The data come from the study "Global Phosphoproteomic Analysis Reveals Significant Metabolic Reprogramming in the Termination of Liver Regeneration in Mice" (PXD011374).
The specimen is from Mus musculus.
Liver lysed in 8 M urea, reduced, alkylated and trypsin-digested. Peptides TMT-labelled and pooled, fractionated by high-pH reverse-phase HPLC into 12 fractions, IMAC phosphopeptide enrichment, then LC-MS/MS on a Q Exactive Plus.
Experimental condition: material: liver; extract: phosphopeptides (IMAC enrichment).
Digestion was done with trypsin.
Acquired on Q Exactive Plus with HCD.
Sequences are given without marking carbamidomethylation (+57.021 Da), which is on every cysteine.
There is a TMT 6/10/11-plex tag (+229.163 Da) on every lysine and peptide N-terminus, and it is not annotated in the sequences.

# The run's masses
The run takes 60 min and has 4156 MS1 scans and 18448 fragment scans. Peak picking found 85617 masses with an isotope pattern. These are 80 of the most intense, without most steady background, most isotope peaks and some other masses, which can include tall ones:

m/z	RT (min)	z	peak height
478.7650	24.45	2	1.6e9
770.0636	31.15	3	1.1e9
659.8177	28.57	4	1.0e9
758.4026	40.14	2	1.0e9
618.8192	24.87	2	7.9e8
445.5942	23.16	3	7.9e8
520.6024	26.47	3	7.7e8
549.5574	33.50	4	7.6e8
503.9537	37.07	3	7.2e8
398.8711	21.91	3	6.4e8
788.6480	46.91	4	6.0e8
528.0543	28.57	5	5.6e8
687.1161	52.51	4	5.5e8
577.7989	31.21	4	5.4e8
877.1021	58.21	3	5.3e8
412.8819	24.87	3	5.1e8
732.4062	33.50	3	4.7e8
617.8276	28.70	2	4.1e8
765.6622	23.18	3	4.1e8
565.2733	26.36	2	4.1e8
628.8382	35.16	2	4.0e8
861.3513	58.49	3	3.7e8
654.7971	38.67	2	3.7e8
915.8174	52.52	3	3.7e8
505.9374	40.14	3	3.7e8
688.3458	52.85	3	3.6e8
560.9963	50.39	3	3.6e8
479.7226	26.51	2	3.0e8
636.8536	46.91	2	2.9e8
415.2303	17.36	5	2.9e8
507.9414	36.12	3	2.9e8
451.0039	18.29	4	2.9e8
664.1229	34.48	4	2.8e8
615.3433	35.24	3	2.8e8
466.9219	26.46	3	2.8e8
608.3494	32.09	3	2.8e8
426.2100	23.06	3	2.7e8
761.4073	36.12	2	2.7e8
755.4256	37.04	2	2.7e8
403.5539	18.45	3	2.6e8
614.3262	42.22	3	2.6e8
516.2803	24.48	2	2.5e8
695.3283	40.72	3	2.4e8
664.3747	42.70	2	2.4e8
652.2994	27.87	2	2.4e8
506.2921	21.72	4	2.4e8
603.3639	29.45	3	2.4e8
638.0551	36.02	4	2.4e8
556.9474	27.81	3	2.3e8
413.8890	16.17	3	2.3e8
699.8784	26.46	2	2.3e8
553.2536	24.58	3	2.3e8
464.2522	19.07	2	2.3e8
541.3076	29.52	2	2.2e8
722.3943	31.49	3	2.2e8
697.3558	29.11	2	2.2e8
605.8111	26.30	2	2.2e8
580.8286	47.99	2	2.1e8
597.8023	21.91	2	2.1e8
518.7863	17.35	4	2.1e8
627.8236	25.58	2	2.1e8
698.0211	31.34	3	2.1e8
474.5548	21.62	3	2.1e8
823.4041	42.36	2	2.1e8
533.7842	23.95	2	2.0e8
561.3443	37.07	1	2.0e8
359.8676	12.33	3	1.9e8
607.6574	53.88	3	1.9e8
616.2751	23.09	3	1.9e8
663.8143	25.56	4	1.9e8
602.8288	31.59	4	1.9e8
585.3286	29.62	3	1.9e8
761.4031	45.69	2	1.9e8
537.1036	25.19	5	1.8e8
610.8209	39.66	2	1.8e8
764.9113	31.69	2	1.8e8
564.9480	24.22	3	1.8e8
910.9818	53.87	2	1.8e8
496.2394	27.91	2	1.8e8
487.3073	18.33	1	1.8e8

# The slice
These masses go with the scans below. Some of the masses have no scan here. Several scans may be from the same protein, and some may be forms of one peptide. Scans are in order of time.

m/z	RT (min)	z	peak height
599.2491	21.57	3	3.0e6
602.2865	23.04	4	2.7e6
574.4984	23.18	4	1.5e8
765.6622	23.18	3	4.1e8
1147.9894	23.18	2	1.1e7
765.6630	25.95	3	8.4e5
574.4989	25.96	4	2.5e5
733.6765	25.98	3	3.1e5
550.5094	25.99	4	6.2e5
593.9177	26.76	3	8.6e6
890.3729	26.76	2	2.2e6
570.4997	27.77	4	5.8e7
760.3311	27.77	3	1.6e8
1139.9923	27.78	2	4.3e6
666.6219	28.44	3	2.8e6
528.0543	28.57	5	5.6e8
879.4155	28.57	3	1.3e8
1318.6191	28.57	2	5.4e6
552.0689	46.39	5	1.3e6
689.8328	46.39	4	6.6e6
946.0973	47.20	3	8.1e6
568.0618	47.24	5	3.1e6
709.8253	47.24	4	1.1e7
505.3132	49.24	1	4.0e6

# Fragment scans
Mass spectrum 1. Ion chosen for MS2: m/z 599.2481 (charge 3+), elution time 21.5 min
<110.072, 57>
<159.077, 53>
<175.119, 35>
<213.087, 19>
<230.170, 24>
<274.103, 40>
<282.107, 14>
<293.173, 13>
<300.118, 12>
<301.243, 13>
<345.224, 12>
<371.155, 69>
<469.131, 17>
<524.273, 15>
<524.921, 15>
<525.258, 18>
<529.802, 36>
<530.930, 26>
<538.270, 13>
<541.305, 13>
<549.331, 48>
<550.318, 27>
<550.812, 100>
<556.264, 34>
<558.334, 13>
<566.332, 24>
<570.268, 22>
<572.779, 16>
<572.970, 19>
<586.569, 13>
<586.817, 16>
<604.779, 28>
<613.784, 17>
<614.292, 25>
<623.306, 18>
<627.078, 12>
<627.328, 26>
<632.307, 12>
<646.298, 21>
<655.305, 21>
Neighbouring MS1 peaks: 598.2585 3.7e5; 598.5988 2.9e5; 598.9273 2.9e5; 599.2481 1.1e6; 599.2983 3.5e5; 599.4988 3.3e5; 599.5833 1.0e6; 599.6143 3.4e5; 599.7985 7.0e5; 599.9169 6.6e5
Shortlist:
- VM(+15.99)HTQCHSTPDS(+79.97)A	weak, 60%
- VM(+15.99)HTQCHST(+79.97)PDSA	very weak, 5%
- something unlisted	very weak, 35%
Protein: Alpha-2-HS-glycoprotein (Ahsg, P29699), if the peptide is right
Ion assignments, taking the likeliest candidate: 110.07: imm. H; 159.08: y2-H3PO4; 230.17: cleaved tag; 274.10: y3-H3PO4; 301.24: a1; 371.16: y4-H3PO4; 469.13: y4; 549.33: b3-CH4SO; 570.27: b7^2; 604.78: b8-H2O^2; 613.78: b8^2; 655.31: b9-H2O^2

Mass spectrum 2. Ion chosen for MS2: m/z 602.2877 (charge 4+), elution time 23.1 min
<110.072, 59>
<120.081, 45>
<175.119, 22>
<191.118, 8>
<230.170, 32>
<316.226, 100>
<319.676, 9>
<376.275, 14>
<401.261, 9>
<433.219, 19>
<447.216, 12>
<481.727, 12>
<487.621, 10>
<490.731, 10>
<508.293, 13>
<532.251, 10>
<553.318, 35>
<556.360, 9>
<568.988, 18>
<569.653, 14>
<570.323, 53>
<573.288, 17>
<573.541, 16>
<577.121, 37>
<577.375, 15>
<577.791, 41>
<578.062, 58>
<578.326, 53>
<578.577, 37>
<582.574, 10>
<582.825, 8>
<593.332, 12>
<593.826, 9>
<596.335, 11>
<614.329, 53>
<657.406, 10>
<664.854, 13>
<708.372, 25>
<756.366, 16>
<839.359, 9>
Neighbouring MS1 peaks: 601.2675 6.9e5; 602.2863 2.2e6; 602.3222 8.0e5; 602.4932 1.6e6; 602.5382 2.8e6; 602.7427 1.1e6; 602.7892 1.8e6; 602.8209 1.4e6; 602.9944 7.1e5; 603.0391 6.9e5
Shortlist:
- HTQCHSTPDS(+79.97)AEDVRK	moderate, 65%
- HTQCHST(+79.97)PDSAEDVRK	very weak, 30%
Protein: Alpha-2-HS-glycoprotein (Ahsg, P29699)
Ion assignments, taking the likeliest candidate: 110.07: imm. H; 230.17: cleaved tag; 316.23: y3^2; 376.28: y1; 447.22: b5^2; 481.73: b6-H2O^2; 490.73: b6^2; 508.29: y7-H3PO4^2; 532.25: b7-H2O^2; 577.79: prec-H3PO4^4; 578.33: b3-H2O; 596.34: b3; 614.33: y9-H3PO4^2; 664.85: y10-H3PO4^2; 708.37: y11-H3PO4^2; 756.37: b4; 839.36: b13-H3PO4^2

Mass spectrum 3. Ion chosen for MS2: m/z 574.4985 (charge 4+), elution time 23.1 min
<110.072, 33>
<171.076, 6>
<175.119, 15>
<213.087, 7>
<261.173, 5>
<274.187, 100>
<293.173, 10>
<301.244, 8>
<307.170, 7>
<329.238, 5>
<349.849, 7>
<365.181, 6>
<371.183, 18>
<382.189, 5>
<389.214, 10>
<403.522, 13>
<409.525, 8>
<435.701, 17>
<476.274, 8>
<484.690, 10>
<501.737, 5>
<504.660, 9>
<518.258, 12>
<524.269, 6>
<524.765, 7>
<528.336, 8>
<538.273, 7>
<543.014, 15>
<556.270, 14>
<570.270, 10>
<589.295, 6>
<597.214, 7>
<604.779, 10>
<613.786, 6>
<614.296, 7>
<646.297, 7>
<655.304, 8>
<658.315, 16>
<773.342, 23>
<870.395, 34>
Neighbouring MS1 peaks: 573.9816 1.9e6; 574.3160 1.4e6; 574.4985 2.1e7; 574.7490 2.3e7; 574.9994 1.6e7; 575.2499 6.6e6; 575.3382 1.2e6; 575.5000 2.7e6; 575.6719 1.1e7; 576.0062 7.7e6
Shortlist:
- VM(+15.99)HTQCHSTPDS(+79.97)AEDVR	very strong, 99%
Protein: Alpha-2-HS-glycoprotein (Ahsg, P29699)
Ion assignments: 110.07: imm. H; 175.12: y1; 213.09: internal-PD; 274.19: y2; 301.24: a1; 307.17: b3^2; 329.24: b1; 389.21: y3; 409.53: b8^3; 435.70: y8-H3PO4^2; 476.27: b2; 484.69: y8^2; 501.74: b6^2; 518.26: y4; 570.27: b7^2; 589.30: y5; 604.78: b8-H2O^2; 613.79: b8^2; 655.30: b9-H2O^2; 658.32: y6-H3PO4; 773.34: y7-H3PO4; 870.40: y8-H3PO4

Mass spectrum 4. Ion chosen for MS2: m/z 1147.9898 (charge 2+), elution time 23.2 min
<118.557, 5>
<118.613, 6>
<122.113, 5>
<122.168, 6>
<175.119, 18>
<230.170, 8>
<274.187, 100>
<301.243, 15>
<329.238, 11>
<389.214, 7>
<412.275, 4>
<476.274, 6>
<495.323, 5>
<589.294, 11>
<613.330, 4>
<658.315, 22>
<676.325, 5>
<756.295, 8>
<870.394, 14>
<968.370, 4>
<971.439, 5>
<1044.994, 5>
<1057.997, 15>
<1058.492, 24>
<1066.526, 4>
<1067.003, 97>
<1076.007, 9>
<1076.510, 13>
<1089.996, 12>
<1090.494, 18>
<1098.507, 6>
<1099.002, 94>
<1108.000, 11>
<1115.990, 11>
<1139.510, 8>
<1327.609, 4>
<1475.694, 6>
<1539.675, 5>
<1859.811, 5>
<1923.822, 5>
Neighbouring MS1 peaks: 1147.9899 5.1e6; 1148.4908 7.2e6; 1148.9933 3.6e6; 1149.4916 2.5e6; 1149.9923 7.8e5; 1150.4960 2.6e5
The same neutral mass as scan 3, in a different charge state and at about the same time. The peaks in common include that scan's b1, b2, y1, y2, y3 and y5.
Shortlist:
- VM(+15.99)HTQCHSTPDS(+79.97)AEDVR	very strong, 99%
Protein: Alpha-2-HS-glycoprotein (Ahsg, P29699)
Ion assignments: 175.12: y1; 230.17: cleaved tag; 274.19: y2; 301.24: a1; 329.24: b1; 389.21: y3; 412.28: b2-CH4SO; 476.27: b2; 589.29: y5; 613.33: b3; 658.32: y6-H3PO4; 756.30: y6; 870.39: y8-H3PO4; 968.37: y8; 971.44: y9-H3PO4; 1099.00: prec-H3PO4^2; 1115.99: prec-CH4SO^2; 1327.61: b9; 1475.69: b11-CH4SO; 1539.68: b11; 1923.82: b15-H3PO4

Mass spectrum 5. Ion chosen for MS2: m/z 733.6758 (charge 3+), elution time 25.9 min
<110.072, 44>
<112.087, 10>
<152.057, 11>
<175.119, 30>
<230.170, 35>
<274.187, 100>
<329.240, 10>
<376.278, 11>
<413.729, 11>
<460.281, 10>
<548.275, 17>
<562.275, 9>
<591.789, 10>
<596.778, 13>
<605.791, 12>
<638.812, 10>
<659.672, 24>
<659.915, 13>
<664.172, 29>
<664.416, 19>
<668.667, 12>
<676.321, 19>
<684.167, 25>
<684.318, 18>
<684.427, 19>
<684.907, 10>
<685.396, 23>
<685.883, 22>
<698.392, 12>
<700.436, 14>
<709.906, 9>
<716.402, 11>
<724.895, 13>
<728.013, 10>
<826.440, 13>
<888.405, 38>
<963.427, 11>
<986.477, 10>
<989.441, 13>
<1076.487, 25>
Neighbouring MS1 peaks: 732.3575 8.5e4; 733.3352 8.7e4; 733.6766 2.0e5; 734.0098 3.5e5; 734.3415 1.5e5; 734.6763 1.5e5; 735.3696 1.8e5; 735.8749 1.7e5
Against scan 3, this peptide measures about 95.96 Da lighter. The peaks in common include scan 3's b1, y1 and y2.
Shortlist:
- VMHTQCHSTPDSAEDVR	very strong, 99%
Protein: Alpha-2-HS-glycoprotein (Ahsg, P29699)
Ion assignments: 110.07: imm. H; 112.09: imm. R-NH3; 175.12: y1; 230.17: cleaved tag; 274.19: y2; 329.24: b1; 413.73: b5^2; 460.28: b2; 562.28: b7^2; 596.78: b8-H2O^2; 605.79: b8^2; 676.32: y6; 698.39: b4; 728.01: prec-NH3^3; 826.44: b5; 888.41: y8; 963.43: b15^2; 986.48: b6; 989.44: y9; 1076.49: y10

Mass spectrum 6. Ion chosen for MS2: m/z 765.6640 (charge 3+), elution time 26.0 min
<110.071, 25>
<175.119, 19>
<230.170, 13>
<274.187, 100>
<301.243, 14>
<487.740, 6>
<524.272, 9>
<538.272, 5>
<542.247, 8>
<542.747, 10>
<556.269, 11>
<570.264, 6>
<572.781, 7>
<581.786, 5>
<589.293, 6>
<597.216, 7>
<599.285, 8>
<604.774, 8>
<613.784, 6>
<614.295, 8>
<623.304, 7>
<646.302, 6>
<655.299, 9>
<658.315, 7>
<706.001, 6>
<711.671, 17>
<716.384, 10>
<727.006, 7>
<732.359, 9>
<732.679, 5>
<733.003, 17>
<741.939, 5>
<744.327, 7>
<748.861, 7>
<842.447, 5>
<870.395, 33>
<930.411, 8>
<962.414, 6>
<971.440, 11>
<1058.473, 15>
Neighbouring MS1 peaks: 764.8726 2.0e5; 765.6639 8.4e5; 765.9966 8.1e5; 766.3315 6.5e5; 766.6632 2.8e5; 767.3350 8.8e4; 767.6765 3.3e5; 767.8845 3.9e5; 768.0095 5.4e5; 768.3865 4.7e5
The same neutral mass as scan 4, in a different charge state, but 3 min later. The peaks in common include that scan's y1, y2 and y5.
Shortlist:
- VM(+15.99)HTQCHSTPDS(+79.97)AEDVR	strong, 95%
Protein: Alpha-2-HS-glycoprotein (Ahsg, P29699)
Ion assignments: 110.07: imm. H; 175.12: y1; 230.17: cleaved tag; 274.19: y2; 301.24: a1; 570.26: b7^2; 589.29: y5; 604.77: b8-H2O^2; 613.78: b8^2; 655.30: b9-H2O^2; 658.32: y6-H3PO4; 733.00: prec-H3PO4^3; 744.33: prec-CH4SO^3; 870.40: y8-H3PO4; 962.41: b15-H3PO4^2; 971.44: y9-H3PO4; 1058.47: y10-H3PO4

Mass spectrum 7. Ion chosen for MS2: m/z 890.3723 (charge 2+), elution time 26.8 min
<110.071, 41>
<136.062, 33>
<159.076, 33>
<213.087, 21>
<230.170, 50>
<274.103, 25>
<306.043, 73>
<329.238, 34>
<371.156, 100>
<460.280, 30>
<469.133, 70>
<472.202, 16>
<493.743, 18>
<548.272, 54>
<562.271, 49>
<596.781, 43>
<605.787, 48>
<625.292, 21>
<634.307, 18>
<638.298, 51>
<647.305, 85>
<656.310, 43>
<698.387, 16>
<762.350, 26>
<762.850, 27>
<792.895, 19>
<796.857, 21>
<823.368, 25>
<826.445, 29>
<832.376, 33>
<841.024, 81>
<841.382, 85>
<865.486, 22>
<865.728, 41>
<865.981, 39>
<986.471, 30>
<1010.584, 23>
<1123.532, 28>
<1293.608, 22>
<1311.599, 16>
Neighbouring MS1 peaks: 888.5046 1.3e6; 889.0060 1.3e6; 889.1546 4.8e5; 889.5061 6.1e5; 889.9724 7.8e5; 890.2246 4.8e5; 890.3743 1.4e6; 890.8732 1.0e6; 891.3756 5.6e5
Compared with scan 5, this peptide measures about 419.28 Da lighter. Recurring here: that scan's b1, b2, b4, b5, b6, b7^2 and b8^2. Shifted by that mass: that scan's y8 to 469.13 (y4 here).
Shortlist:
- VMHTQCHSTPDS(+79.97)A	very strong, 99%
Protein: Alpha-2-HS-glycoprotein (Ahsg, P29699)
Ion assignments: 110.07: imm. H; 159.08: y2-H3PO4; 213.09: internal-PD; 230.17: cleaved tag; 274.10: y3-H3PO4; 329.24: b1; 371.16: y4-H3PO4; 460.28: b2; 469.13: y4; 472.20: y5-H3PO4; 493.74: b6^2; 562.27: b7^2; 596.78: b8-H2O^2; 605.79: b8^2; 647.31: b9-H2O^2; 656.31: b9^2; 698.39: b4; 762.35: b11^2; 762.85: b11^2 isotope; 796.86: b12-H3PO4^2; 826.45: b5; 841.38: prec-H3PO4^2; 986.47: b6; 1123.53: b7; 1293.61: b9-H2O; 1311.60: b9

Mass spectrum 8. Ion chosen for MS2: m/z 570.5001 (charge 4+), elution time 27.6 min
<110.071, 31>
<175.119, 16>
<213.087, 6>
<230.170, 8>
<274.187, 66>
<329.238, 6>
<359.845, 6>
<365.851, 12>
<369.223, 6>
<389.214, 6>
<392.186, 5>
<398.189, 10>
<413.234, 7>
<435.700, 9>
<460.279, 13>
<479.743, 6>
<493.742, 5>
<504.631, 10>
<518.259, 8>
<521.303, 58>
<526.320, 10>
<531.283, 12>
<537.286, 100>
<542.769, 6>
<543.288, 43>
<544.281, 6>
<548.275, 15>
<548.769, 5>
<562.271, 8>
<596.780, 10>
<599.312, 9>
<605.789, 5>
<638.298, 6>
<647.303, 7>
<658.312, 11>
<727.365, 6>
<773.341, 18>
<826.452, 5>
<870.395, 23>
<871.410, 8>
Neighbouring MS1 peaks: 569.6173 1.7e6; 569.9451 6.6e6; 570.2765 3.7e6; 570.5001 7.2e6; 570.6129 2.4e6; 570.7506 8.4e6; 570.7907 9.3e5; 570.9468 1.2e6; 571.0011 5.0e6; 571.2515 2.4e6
Compared with scan 3, the neutral mass is about 15.99 Da lighter. The peaks in common include that scan's b1, y1, y2, y3 and y4. Moved by the same mass, divided by the ion's charge: scan 3's b2 to 460.28, b6^2 to 493.74, b7^2 to 562.27, b8^2 to 605.79.
Shortlist:
- VMHTQCHSTPDS(+79.97)AEDVR	very strong, 98%
Protein: Alpha-2-HS-glycoprotein (Ahsg, P29699)
Ion assignments: 110.07: imm. H; 175.12: y1; 213.09: internal-PD; 230.17: cleaved tag; 274.19: y2; 329.24: b1; 389.21: y3; 435.70: y8-H3PO4^2; 460.28: b2; 493.74: b6^2; 518.26: y4; 562.27: b7^2; 596.78: b8-H2O^2; 605.79: b8^2; 647.30: b9-H2O^2; 658.31: y6-H3PO4; 773.34: y7-H3PO4; 826.45: b5; 870.40: y8-H3PO4

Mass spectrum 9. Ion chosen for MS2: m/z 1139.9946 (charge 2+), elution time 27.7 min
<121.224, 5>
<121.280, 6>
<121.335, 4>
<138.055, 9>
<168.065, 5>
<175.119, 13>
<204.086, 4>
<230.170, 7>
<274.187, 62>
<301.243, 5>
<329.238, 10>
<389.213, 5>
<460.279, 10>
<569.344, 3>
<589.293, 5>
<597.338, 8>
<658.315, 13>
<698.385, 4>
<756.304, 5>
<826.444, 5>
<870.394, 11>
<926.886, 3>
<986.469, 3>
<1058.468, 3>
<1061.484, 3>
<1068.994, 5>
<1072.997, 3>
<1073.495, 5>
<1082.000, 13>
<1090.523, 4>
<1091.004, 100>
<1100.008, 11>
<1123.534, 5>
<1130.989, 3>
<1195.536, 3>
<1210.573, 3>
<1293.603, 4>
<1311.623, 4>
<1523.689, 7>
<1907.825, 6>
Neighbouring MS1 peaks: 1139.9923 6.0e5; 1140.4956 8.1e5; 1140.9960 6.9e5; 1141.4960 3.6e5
Same neutral mass as scan 8, in a different charge state and at about the same time. Shared peaks include that scan's b1, b2, b5, y1, y2 and y3.
Shortlist:
- VMHTQCHSTPDS(+79.97)AEDVR	very strong, 99%
Protein: Alpha-2-HS-glycoprotein (Ahsg, P29699)
Ion assignments: 175.12: y1; 230.17: cleaved tag; 274.19: y2; 301.24: a1; 329.24: b1; 389.21: y3; 460.28: b2; 569.34: a3; 589.29: y5; 597.34: b3; 658.32: y6-H3PO4; 698.39: b4; 826.44: b5; 870.39: y8-H3PO4; 926.89: y16-H3PO4^2; 986.47: b6; 1058.47: y10-H3PO4; 1091.00: prec-H3PO4^2; 1123.53: b7; 1130.99: prec-H2O^2; 1195.54: y11-H3PO4; 1210.57: b8; 1293.60: b9-H2O; 1311.62: b9; 1523.69: b11; 1907.83: b15-H3PO4

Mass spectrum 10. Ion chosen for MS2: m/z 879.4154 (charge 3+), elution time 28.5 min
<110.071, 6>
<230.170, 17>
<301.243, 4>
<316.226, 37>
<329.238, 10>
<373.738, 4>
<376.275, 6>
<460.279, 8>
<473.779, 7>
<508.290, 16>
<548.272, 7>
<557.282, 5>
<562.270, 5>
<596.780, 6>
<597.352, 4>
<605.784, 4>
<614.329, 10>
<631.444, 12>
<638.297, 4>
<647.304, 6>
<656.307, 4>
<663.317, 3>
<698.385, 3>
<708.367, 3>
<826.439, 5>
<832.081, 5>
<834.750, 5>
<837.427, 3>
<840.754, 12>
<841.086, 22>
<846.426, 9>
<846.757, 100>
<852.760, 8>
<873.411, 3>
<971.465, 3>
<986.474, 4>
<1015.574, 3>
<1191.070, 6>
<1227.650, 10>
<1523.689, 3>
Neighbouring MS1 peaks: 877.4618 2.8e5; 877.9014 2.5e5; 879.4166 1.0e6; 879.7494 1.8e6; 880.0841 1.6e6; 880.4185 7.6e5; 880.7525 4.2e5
Compared with scan 9, the neutral mass is about 357.25 Da heavier. Recurring here: scan 9's b1, b2, b4, b5, b6 and b11. Moved by the same mass: that scan's y2 to 631.44 (y3 here).
Shortlist:
- VMHTQCHSTPDS(+79.97)AEDVRK	very strong, 99%
Protein: Alpha-2-HS-glycoprotein (Ahsg, P29699)
Ion assignments: 110.07: imm. H; 230.17: cleaved tag; 301.24: a1; 316.23: y3^2; 329.24: b1; 373.74: y4^2; 376.28: y1; 460.28: b2; 473.78: y6^2; 508.29: y7-H3PO4^2; 548.27: y7-H2O^2; 557.28: y7^2; 562.27: b7^2; 596.78: b8-H2O^2; 605.78: b8^2; 614.33: y9-H3PO4^2; 631.44: y3; 647.30: b9-H2O^2; 656.31: b9^2; 663.32: y9^2; 698.39: b4; 708.37: y11-H3PO4^2; 826.44: b5; 846.76: prec-H3PO4^3; 873.41: prec-H2O^3; 971.47: y15-H3PO4^2; 986.47: b6; 1015.57: y7-H3PO4; 1227.65: y9-H3PO4; 1523.69: b11

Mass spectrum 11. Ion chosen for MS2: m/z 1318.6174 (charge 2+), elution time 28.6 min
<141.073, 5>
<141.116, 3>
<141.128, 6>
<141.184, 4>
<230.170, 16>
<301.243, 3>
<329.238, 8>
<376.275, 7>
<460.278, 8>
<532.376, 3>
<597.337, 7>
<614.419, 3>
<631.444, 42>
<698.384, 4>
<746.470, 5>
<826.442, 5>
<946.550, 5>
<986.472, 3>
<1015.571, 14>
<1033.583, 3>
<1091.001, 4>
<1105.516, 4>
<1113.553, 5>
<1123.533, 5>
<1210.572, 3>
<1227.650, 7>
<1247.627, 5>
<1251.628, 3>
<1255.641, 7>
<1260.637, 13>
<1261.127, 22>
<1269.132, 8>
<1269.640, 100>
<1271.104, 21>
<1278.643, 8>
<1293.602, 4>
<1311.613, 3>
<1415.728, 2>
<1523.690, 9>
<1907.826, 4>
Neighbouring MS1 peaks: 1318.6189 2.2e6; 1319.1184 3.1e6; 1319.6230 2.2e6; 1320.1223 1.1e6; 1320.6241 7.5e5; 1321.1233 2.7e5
Same neutral mass as scan 10, at another charge and at about the same time. The peaks in common include scan 10's b1, b2, b4, b5, b6, b11, y1 and y3.
Shortlist:
- VMHTQCHSTPDS(+79.97)AEDVRK	very strong, 99%
Protein: Alpha-2-HS-glycoprotein (Ahsg, P29699)
Ion assignments: 230.17: cleaved tag; 301.24: a1; 329.24: b1; 376.28: y1; 460.28: b2; 532.38: y2; 597.34: b3; 614.42: y3-NH3; 631.44: y3; 698.38: b4; 746.47: y4; 826.44: b5; 946.55: y6; 986.47: b6; 1015.57: y7-H3PO4; 1105.52: b7-H2O; 1113.55: y7; 1123.53: b7; 1210.57: b8; 1227.65: y9-H3PO4; 1269.64: prec-H3PO4^2; 1293.60: b9-H2O; 1311.61: b9; 1415.73: y11-H3PO4; 1523.69: b11; 1907.83: b15-H3PO4

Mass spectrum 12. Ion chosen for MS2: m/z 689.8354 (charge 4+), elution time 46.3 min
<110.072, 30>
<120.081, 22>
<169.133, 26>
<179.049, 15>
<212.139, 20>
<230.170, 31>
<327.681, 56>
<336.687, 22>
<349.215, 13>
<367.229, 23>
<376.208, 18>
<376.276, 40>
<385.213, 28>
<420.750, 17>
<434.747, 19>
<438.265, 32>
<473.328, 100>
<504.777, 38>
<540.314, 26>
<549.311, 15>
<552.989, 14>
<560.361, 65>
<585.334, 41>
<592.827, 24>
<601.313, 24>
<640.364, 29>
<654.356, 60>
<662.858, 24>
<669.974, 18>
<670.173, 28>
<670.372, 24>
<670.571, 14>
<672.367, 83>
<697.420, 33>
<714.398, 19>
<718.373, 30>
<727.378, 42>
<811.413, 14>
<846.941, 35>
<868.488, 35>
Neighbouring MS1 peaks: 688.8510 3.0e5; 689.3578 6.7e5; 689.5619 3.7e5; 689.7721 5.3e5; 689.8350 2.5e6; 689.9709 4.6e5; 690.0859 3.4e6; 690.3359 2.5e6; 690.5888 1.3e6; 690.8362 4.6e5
Shortlist:
- HAFSPVAS(+79.97)VES(+79.97)ASGETLHSPK	strong, 90%
- HAFSPVAS(+79.97)VESAS(+79.97)GETLHSPK	very weak, 10%
Protein: Alpha-2-HS-glycoprotein (Ahsg, P29699)
Ion assignments, taking the likeliest candidate: 110.07: imm. H; 120.08: imm. F; 230.17: cleaved tag; 327.68: b4-H2O^2; 336.69: b4^2; 349.22: y4^2; 367.23: b1; 376.21: b5-H2O^2; 376.28: y1; 385.21: b5^2; 434.75: b6^2; 438.27: b2; 473.33: y2; 504.78: b8-H3PO4^2; 549.31: y8^2; 560.36: y3; 585.33: b3; 592.83: y9^2; 654.36: b4-H2O; 662.86: y11-H3PO4^2; 672.37: b4; 697.42: y4; 727.38: y12-H3PO4^2; 868.49: b6

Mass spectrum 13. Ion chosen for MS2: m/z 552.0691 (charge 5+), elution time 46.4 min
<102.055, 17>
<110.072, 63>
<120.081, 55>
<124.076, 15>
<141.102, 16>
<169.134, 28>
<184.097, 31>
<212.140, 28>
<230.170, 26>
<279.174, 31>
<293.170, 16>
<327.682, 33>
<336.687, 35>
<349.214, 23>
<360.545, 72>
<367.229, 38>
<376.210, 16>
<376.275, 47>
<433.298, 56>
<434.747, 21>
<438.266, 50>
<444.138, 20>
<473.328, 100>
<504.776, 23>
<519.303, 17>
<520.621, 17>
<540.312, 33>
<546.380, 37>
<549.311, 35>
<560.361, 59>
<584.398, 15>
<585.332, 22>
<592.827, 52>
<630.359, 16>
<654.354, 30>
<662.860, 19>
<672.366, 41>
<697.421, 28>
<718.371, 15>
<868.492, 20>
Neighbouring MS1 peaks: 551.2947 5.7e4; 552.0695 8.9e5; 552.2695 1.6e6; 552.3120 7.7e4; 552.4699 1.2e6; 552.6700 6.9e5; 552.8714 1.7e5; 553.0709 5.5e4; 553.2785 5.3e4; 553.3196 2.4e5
The same neutral mass as scan 12, at another charge and at about the same time. The peaks in common include scan 12's b6^2, y1, y2, y3, y4, y4^2, y8^2 and y9^2.
Shortlist:
- HAFSPVAS(+79.97)VES(+79.97)ASGETLHSPK	strong, 90%
- HAFSPVAS(+79.97)VESAS(+79.97)GETLHSPK	very weak, 10%
Protein: Alpha-2-HS-glycoprotein (Ahsg, P29699)
Ion assignments, taking the likeliest candidate: 102.06: imm. E; 110.07: imm. H; 120.08: imm. F; 230.17: cleaved tag; 293.17: b3^2; 327.68: b4-H2O^2; 336.69: b4^2; 349.21: y4^2; 367.23: b1; 376.21: b5-H2O^2; 376.28: y1; 434.75: b6^2; 438.27: b2; 473.33: y2; 504.78: b8-H3PO4^2; 549.31: y8^2; 560.36: y3; 585.33: b3; 592.83: y9^2; 654.35: b4-H2O; 662.86: y11-H3PO4^2; 672.37: b4; 697.42: y4; 868.49: b6

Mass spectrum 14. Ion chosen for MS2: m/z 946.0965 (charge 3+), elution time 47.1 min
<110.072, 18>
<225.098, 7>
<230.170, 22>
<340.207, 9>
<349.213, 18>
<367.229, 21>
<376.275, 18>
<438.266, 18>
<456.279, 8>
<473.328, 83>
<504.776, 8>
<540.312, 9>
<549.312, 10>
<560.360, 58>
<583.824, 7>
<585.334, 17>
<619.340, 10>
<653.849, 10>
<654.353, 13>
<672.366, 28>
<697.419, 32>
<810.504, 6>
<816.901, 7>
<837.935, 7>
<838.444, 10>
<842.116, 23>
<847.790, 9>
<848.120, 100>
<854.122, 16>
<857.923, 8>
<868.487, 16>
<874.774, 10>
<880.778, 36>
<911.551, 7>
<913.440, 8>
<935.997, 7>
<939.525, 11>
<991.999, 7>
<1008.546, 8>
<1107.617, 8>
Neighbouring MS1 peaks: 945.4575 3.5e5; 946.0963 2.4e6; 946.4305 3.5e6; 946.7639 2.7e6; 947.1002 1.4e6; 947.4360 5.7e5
Relative to scan 12, the neutral mass is about 79.96 Da heavier. The peaks in common include scan 12's b4, b6, y1, y2, y3, y4, y4^2 and y8^2.
Shortlist:
- HAFSPVAS(+79.97)VES(+79.97)AS(+79.97)GETLHSPK	very strong, 99%
Protein: Alpha-2-HS-glycoprotein (Ahsg, P29699)
Ion assignments: 110.07: imm. H; 225.10: internal-HS; 230.17: cleaved tag; 340.21: y4-H2O^2; 349.21: y4^2; 367.23: b1; 376.28: y1; 438.27: b2; 456.28: y6^2; 473.33: y2; 504.78: b8-H3PO4^2; 549.31: y8^2; 560.36: y3; 583.82: y9-H3PO4^2; 585.33: b3; 619.34: y10-H3PO4^2; 654.35: b4-H2O; 672.37: b4; 697.42: y4; 810.50: y5; 816.90: y13-H3PO4^2; 868.49: b6; 911.55: y6; 913.44: prec-H3PO4^3; 939.53: b7; 1008.55: b8-H3PO4; 1107.62: b9-H3PO4

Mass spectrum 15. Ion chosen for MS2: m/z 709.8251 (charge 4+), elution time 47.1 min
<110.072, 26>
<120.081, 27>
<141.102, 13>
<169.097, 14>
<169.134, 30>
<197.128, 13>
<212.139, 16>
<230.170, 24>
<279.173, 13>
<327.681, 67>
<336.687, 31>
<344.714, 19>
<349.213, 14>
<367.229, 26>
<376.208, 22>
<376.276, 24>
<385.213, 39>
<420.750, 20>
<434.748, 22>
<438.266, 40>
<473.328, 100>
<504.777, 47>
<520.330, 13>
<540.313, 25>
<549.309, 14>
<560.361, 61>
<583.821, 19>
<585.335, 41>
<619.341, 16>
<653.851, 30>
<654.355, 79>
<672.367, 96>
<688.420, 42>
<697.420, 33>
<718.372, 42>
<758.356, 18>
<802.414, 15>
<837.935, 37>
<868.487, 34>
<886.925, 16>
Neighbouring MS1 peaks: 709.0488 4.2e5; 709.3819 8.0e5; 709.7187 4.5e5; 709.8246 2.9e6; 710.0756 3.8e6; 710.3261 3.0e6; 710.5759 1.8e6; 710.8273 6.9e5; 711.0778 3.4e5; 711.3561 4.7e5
Same neutral mass as scan 14, in a different charge state and at about the same time. Recurring here: scan 14's b4, b6, y1, y2, y3, y4, y4^2 and y8^2.
Shortlist:
- HAFSPVAS(+79.97)VES(+79.97)AS(+79.97)GETLHSPK	strong, 85%
- HAFSPVAS(+79.97)VES(+79.97)ASGET(+79.97)LHSPK	very weak, 15%
Protein: Alpha-2-HS-glycoprotein (Ahsg, P29699)
Ion assignments, taking the likeliest candidate: 110.07: imm. H; 120.08: imm. F; 169.13: internal-PV-CO; 197.13: internal-PV; 230.17: cleaved tag; 327.68: b4-H2O^2; 336.69: b4^2; 349.21: y4^2; 367.23: b1; 376.21: b5-H2O^2; 376.28: y1; 385.21: b5^2; 434.75: b6^2; 438.27: b2; 473.33: y2; 504.78: b8-H3PO4^2; 549.31: y8^2; 560.36: y3; 583.82: y9-H3PO4^2; 585.34: b3; 619.34: y10-H3PO4^2; 654.36: b4-H2O; 672.37: b4; 697.42: y4; 868.49: b6

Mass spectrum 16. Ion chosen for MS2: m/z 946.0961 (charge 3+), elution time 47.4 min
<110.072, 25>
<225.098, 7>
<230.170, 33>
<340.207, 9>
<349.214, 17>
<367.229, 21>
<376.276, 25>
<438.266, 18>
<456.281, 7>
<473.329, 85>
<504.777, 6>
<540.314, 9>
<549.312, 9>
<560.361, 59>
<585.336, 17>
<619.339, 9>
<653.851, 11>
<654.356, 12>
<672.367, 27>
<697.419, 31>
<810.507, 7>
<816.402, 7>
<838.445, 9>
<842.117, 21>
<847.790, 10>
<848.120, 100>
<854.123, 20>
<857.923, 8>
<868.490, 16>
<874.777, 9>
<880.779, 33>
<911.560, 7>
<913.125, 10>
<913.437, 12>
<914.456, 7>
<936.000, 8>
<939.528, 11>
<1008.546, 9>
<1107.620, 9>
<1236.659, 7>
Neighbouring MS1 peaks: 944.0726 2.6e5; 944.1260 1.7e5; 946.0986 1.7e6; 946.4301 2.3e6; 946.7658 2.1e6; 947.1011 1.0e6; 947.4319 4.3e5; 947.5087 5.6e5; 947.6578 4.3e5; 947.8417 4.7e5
The same precursor as scan 14 and at about the same time. Recurring here: scan 14's y2, y3, y4, y4^2, y5, y6, y6^2 and y8^2.
Shortlist:
- HAFSPVAS(+79.97)VES(+79.97)AS(+79.97)GETLHSPK	very strong, 98%
Protein: Alpha-2-HS-glycoprotein (Ahsg, P29699)
Ion assignments: 110.07: imm. H; 225.10: internal-HS; 230.17: cleaved tag; 340.21: y4-H2O^2; 349.21: y4^2; 367.23: b1; 376.28: y1; 438.27: b2; 456.28: y6^2; 473.33: y2; 504.78: b8-H3PO4^2; 549.31: y8^2; 560.36: y3; 585.34: b3; 619.34: y10-H3PO4^2; 654.36: b4-H2O; 672.37: b4; 697.42: y4; 810.51: y5; 868.49: b6; 911.56: y6; 913.44: prec-H3PO4^3; 939.53: b7; 1008.55: b8-H3PO4; 1107.62: b9-H3PO4; 1236.66: b10-H3PO4

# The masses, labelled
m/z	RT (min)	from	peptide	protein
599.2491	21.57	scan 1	VM(+15.99)HTQCHSTPDS(+79.97)A (uncertain)	Ahsg, if the peptide is right
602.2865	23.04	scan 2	HTQCHSTPDS(+79.97)AEDVRK (site uncertain)	Ahsg
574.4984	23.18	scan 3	VM(+15.99)HTQCHSTPDS(+79.97)AEDVR	Ahsg
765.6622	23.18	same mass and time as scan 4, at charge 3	VM(+15.99)HTQCHSTPDS(+79.97)AEDVR	Ahsg
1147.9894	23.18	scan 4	VM(+15.99)HTQCHSTPDS(+79.97)AEDVR	Ahsg
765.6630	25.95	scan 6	VM(+15.99)HTQCHSTPDS(+79.97)AEDVR	Ahsg
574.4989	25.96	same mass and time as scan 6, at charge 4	VM(+15.99)HTQCHSTPDS(+79.97)AEDVR	Ahsg
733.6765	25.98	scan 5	VMHTQCHSTPDSAEDVR	Ahsg
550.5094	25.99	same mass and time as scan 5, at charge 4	VMHTQCHSTPDSAEDVR	Ahsg
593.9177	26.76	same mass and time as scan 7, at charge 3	VMHTQCHSTPDS(+79.97)A	Ahsg
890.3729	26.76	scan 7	VMHTQCHSTPDS(+79.97)A	Ahsg
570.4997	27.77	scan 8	VMHTQCHSTPDS(+79.97)AEDVR	Ahsg
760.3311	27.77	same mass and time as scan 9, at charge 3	VMHTQCHSTPDS(+79.97)AEDVR	Ahsg
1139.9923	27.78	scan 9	VMHTQCHSTPDS(+79.97)AEDVR	Ahsg
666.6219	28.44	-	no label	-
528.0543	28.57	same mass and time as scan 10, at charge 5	VMHTQCHSTPDS(+79.97)AEDVRK	Ahsg
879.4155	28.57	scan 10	VMHTQCHSTPDS(+79.97)AEDVRK	Ahsg
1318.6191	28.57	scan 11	VMHTQCHSTPDS(+79.97)AEDVRK	Ahsg
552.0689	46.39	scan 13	HAFSPVAS(+79.97)VES(+79.97)ASGETLHSPK (site uncertain)	Ahsg
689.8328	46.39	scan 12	HAFSPVAS(+79.97)VES(+79.97)ASGETLHSPK (site uncertain)	Ahsg
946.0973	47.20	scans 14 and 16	HAFSPVAS(+79.97)VES(+79.97)AS(+79.97)GETLHSPK	Ahsg
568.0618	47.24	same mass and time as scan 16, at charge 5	HAFSPVAS(+79.97)VES(+79.97)AS(+79.97)GETLHSPK	Ahsg
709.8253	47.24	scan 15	HAFSPVAS(+79.97)VES(+79.97)AS(+79.97)GETLHSPK (site uncertain)	Ahsg
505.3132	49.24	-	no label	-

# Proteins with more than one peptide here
- Scans 2, 3, 4, 5, 6, 7, 8, 9, 10, 11, 12, 13, 14, 15 and 16: 5 peptides of Alpha-2-HS-glycoprotein (Ahsg, P29699). These scans cover residues 127-144 and 302-322 of its 345 residues. Scan 1 may belong here too.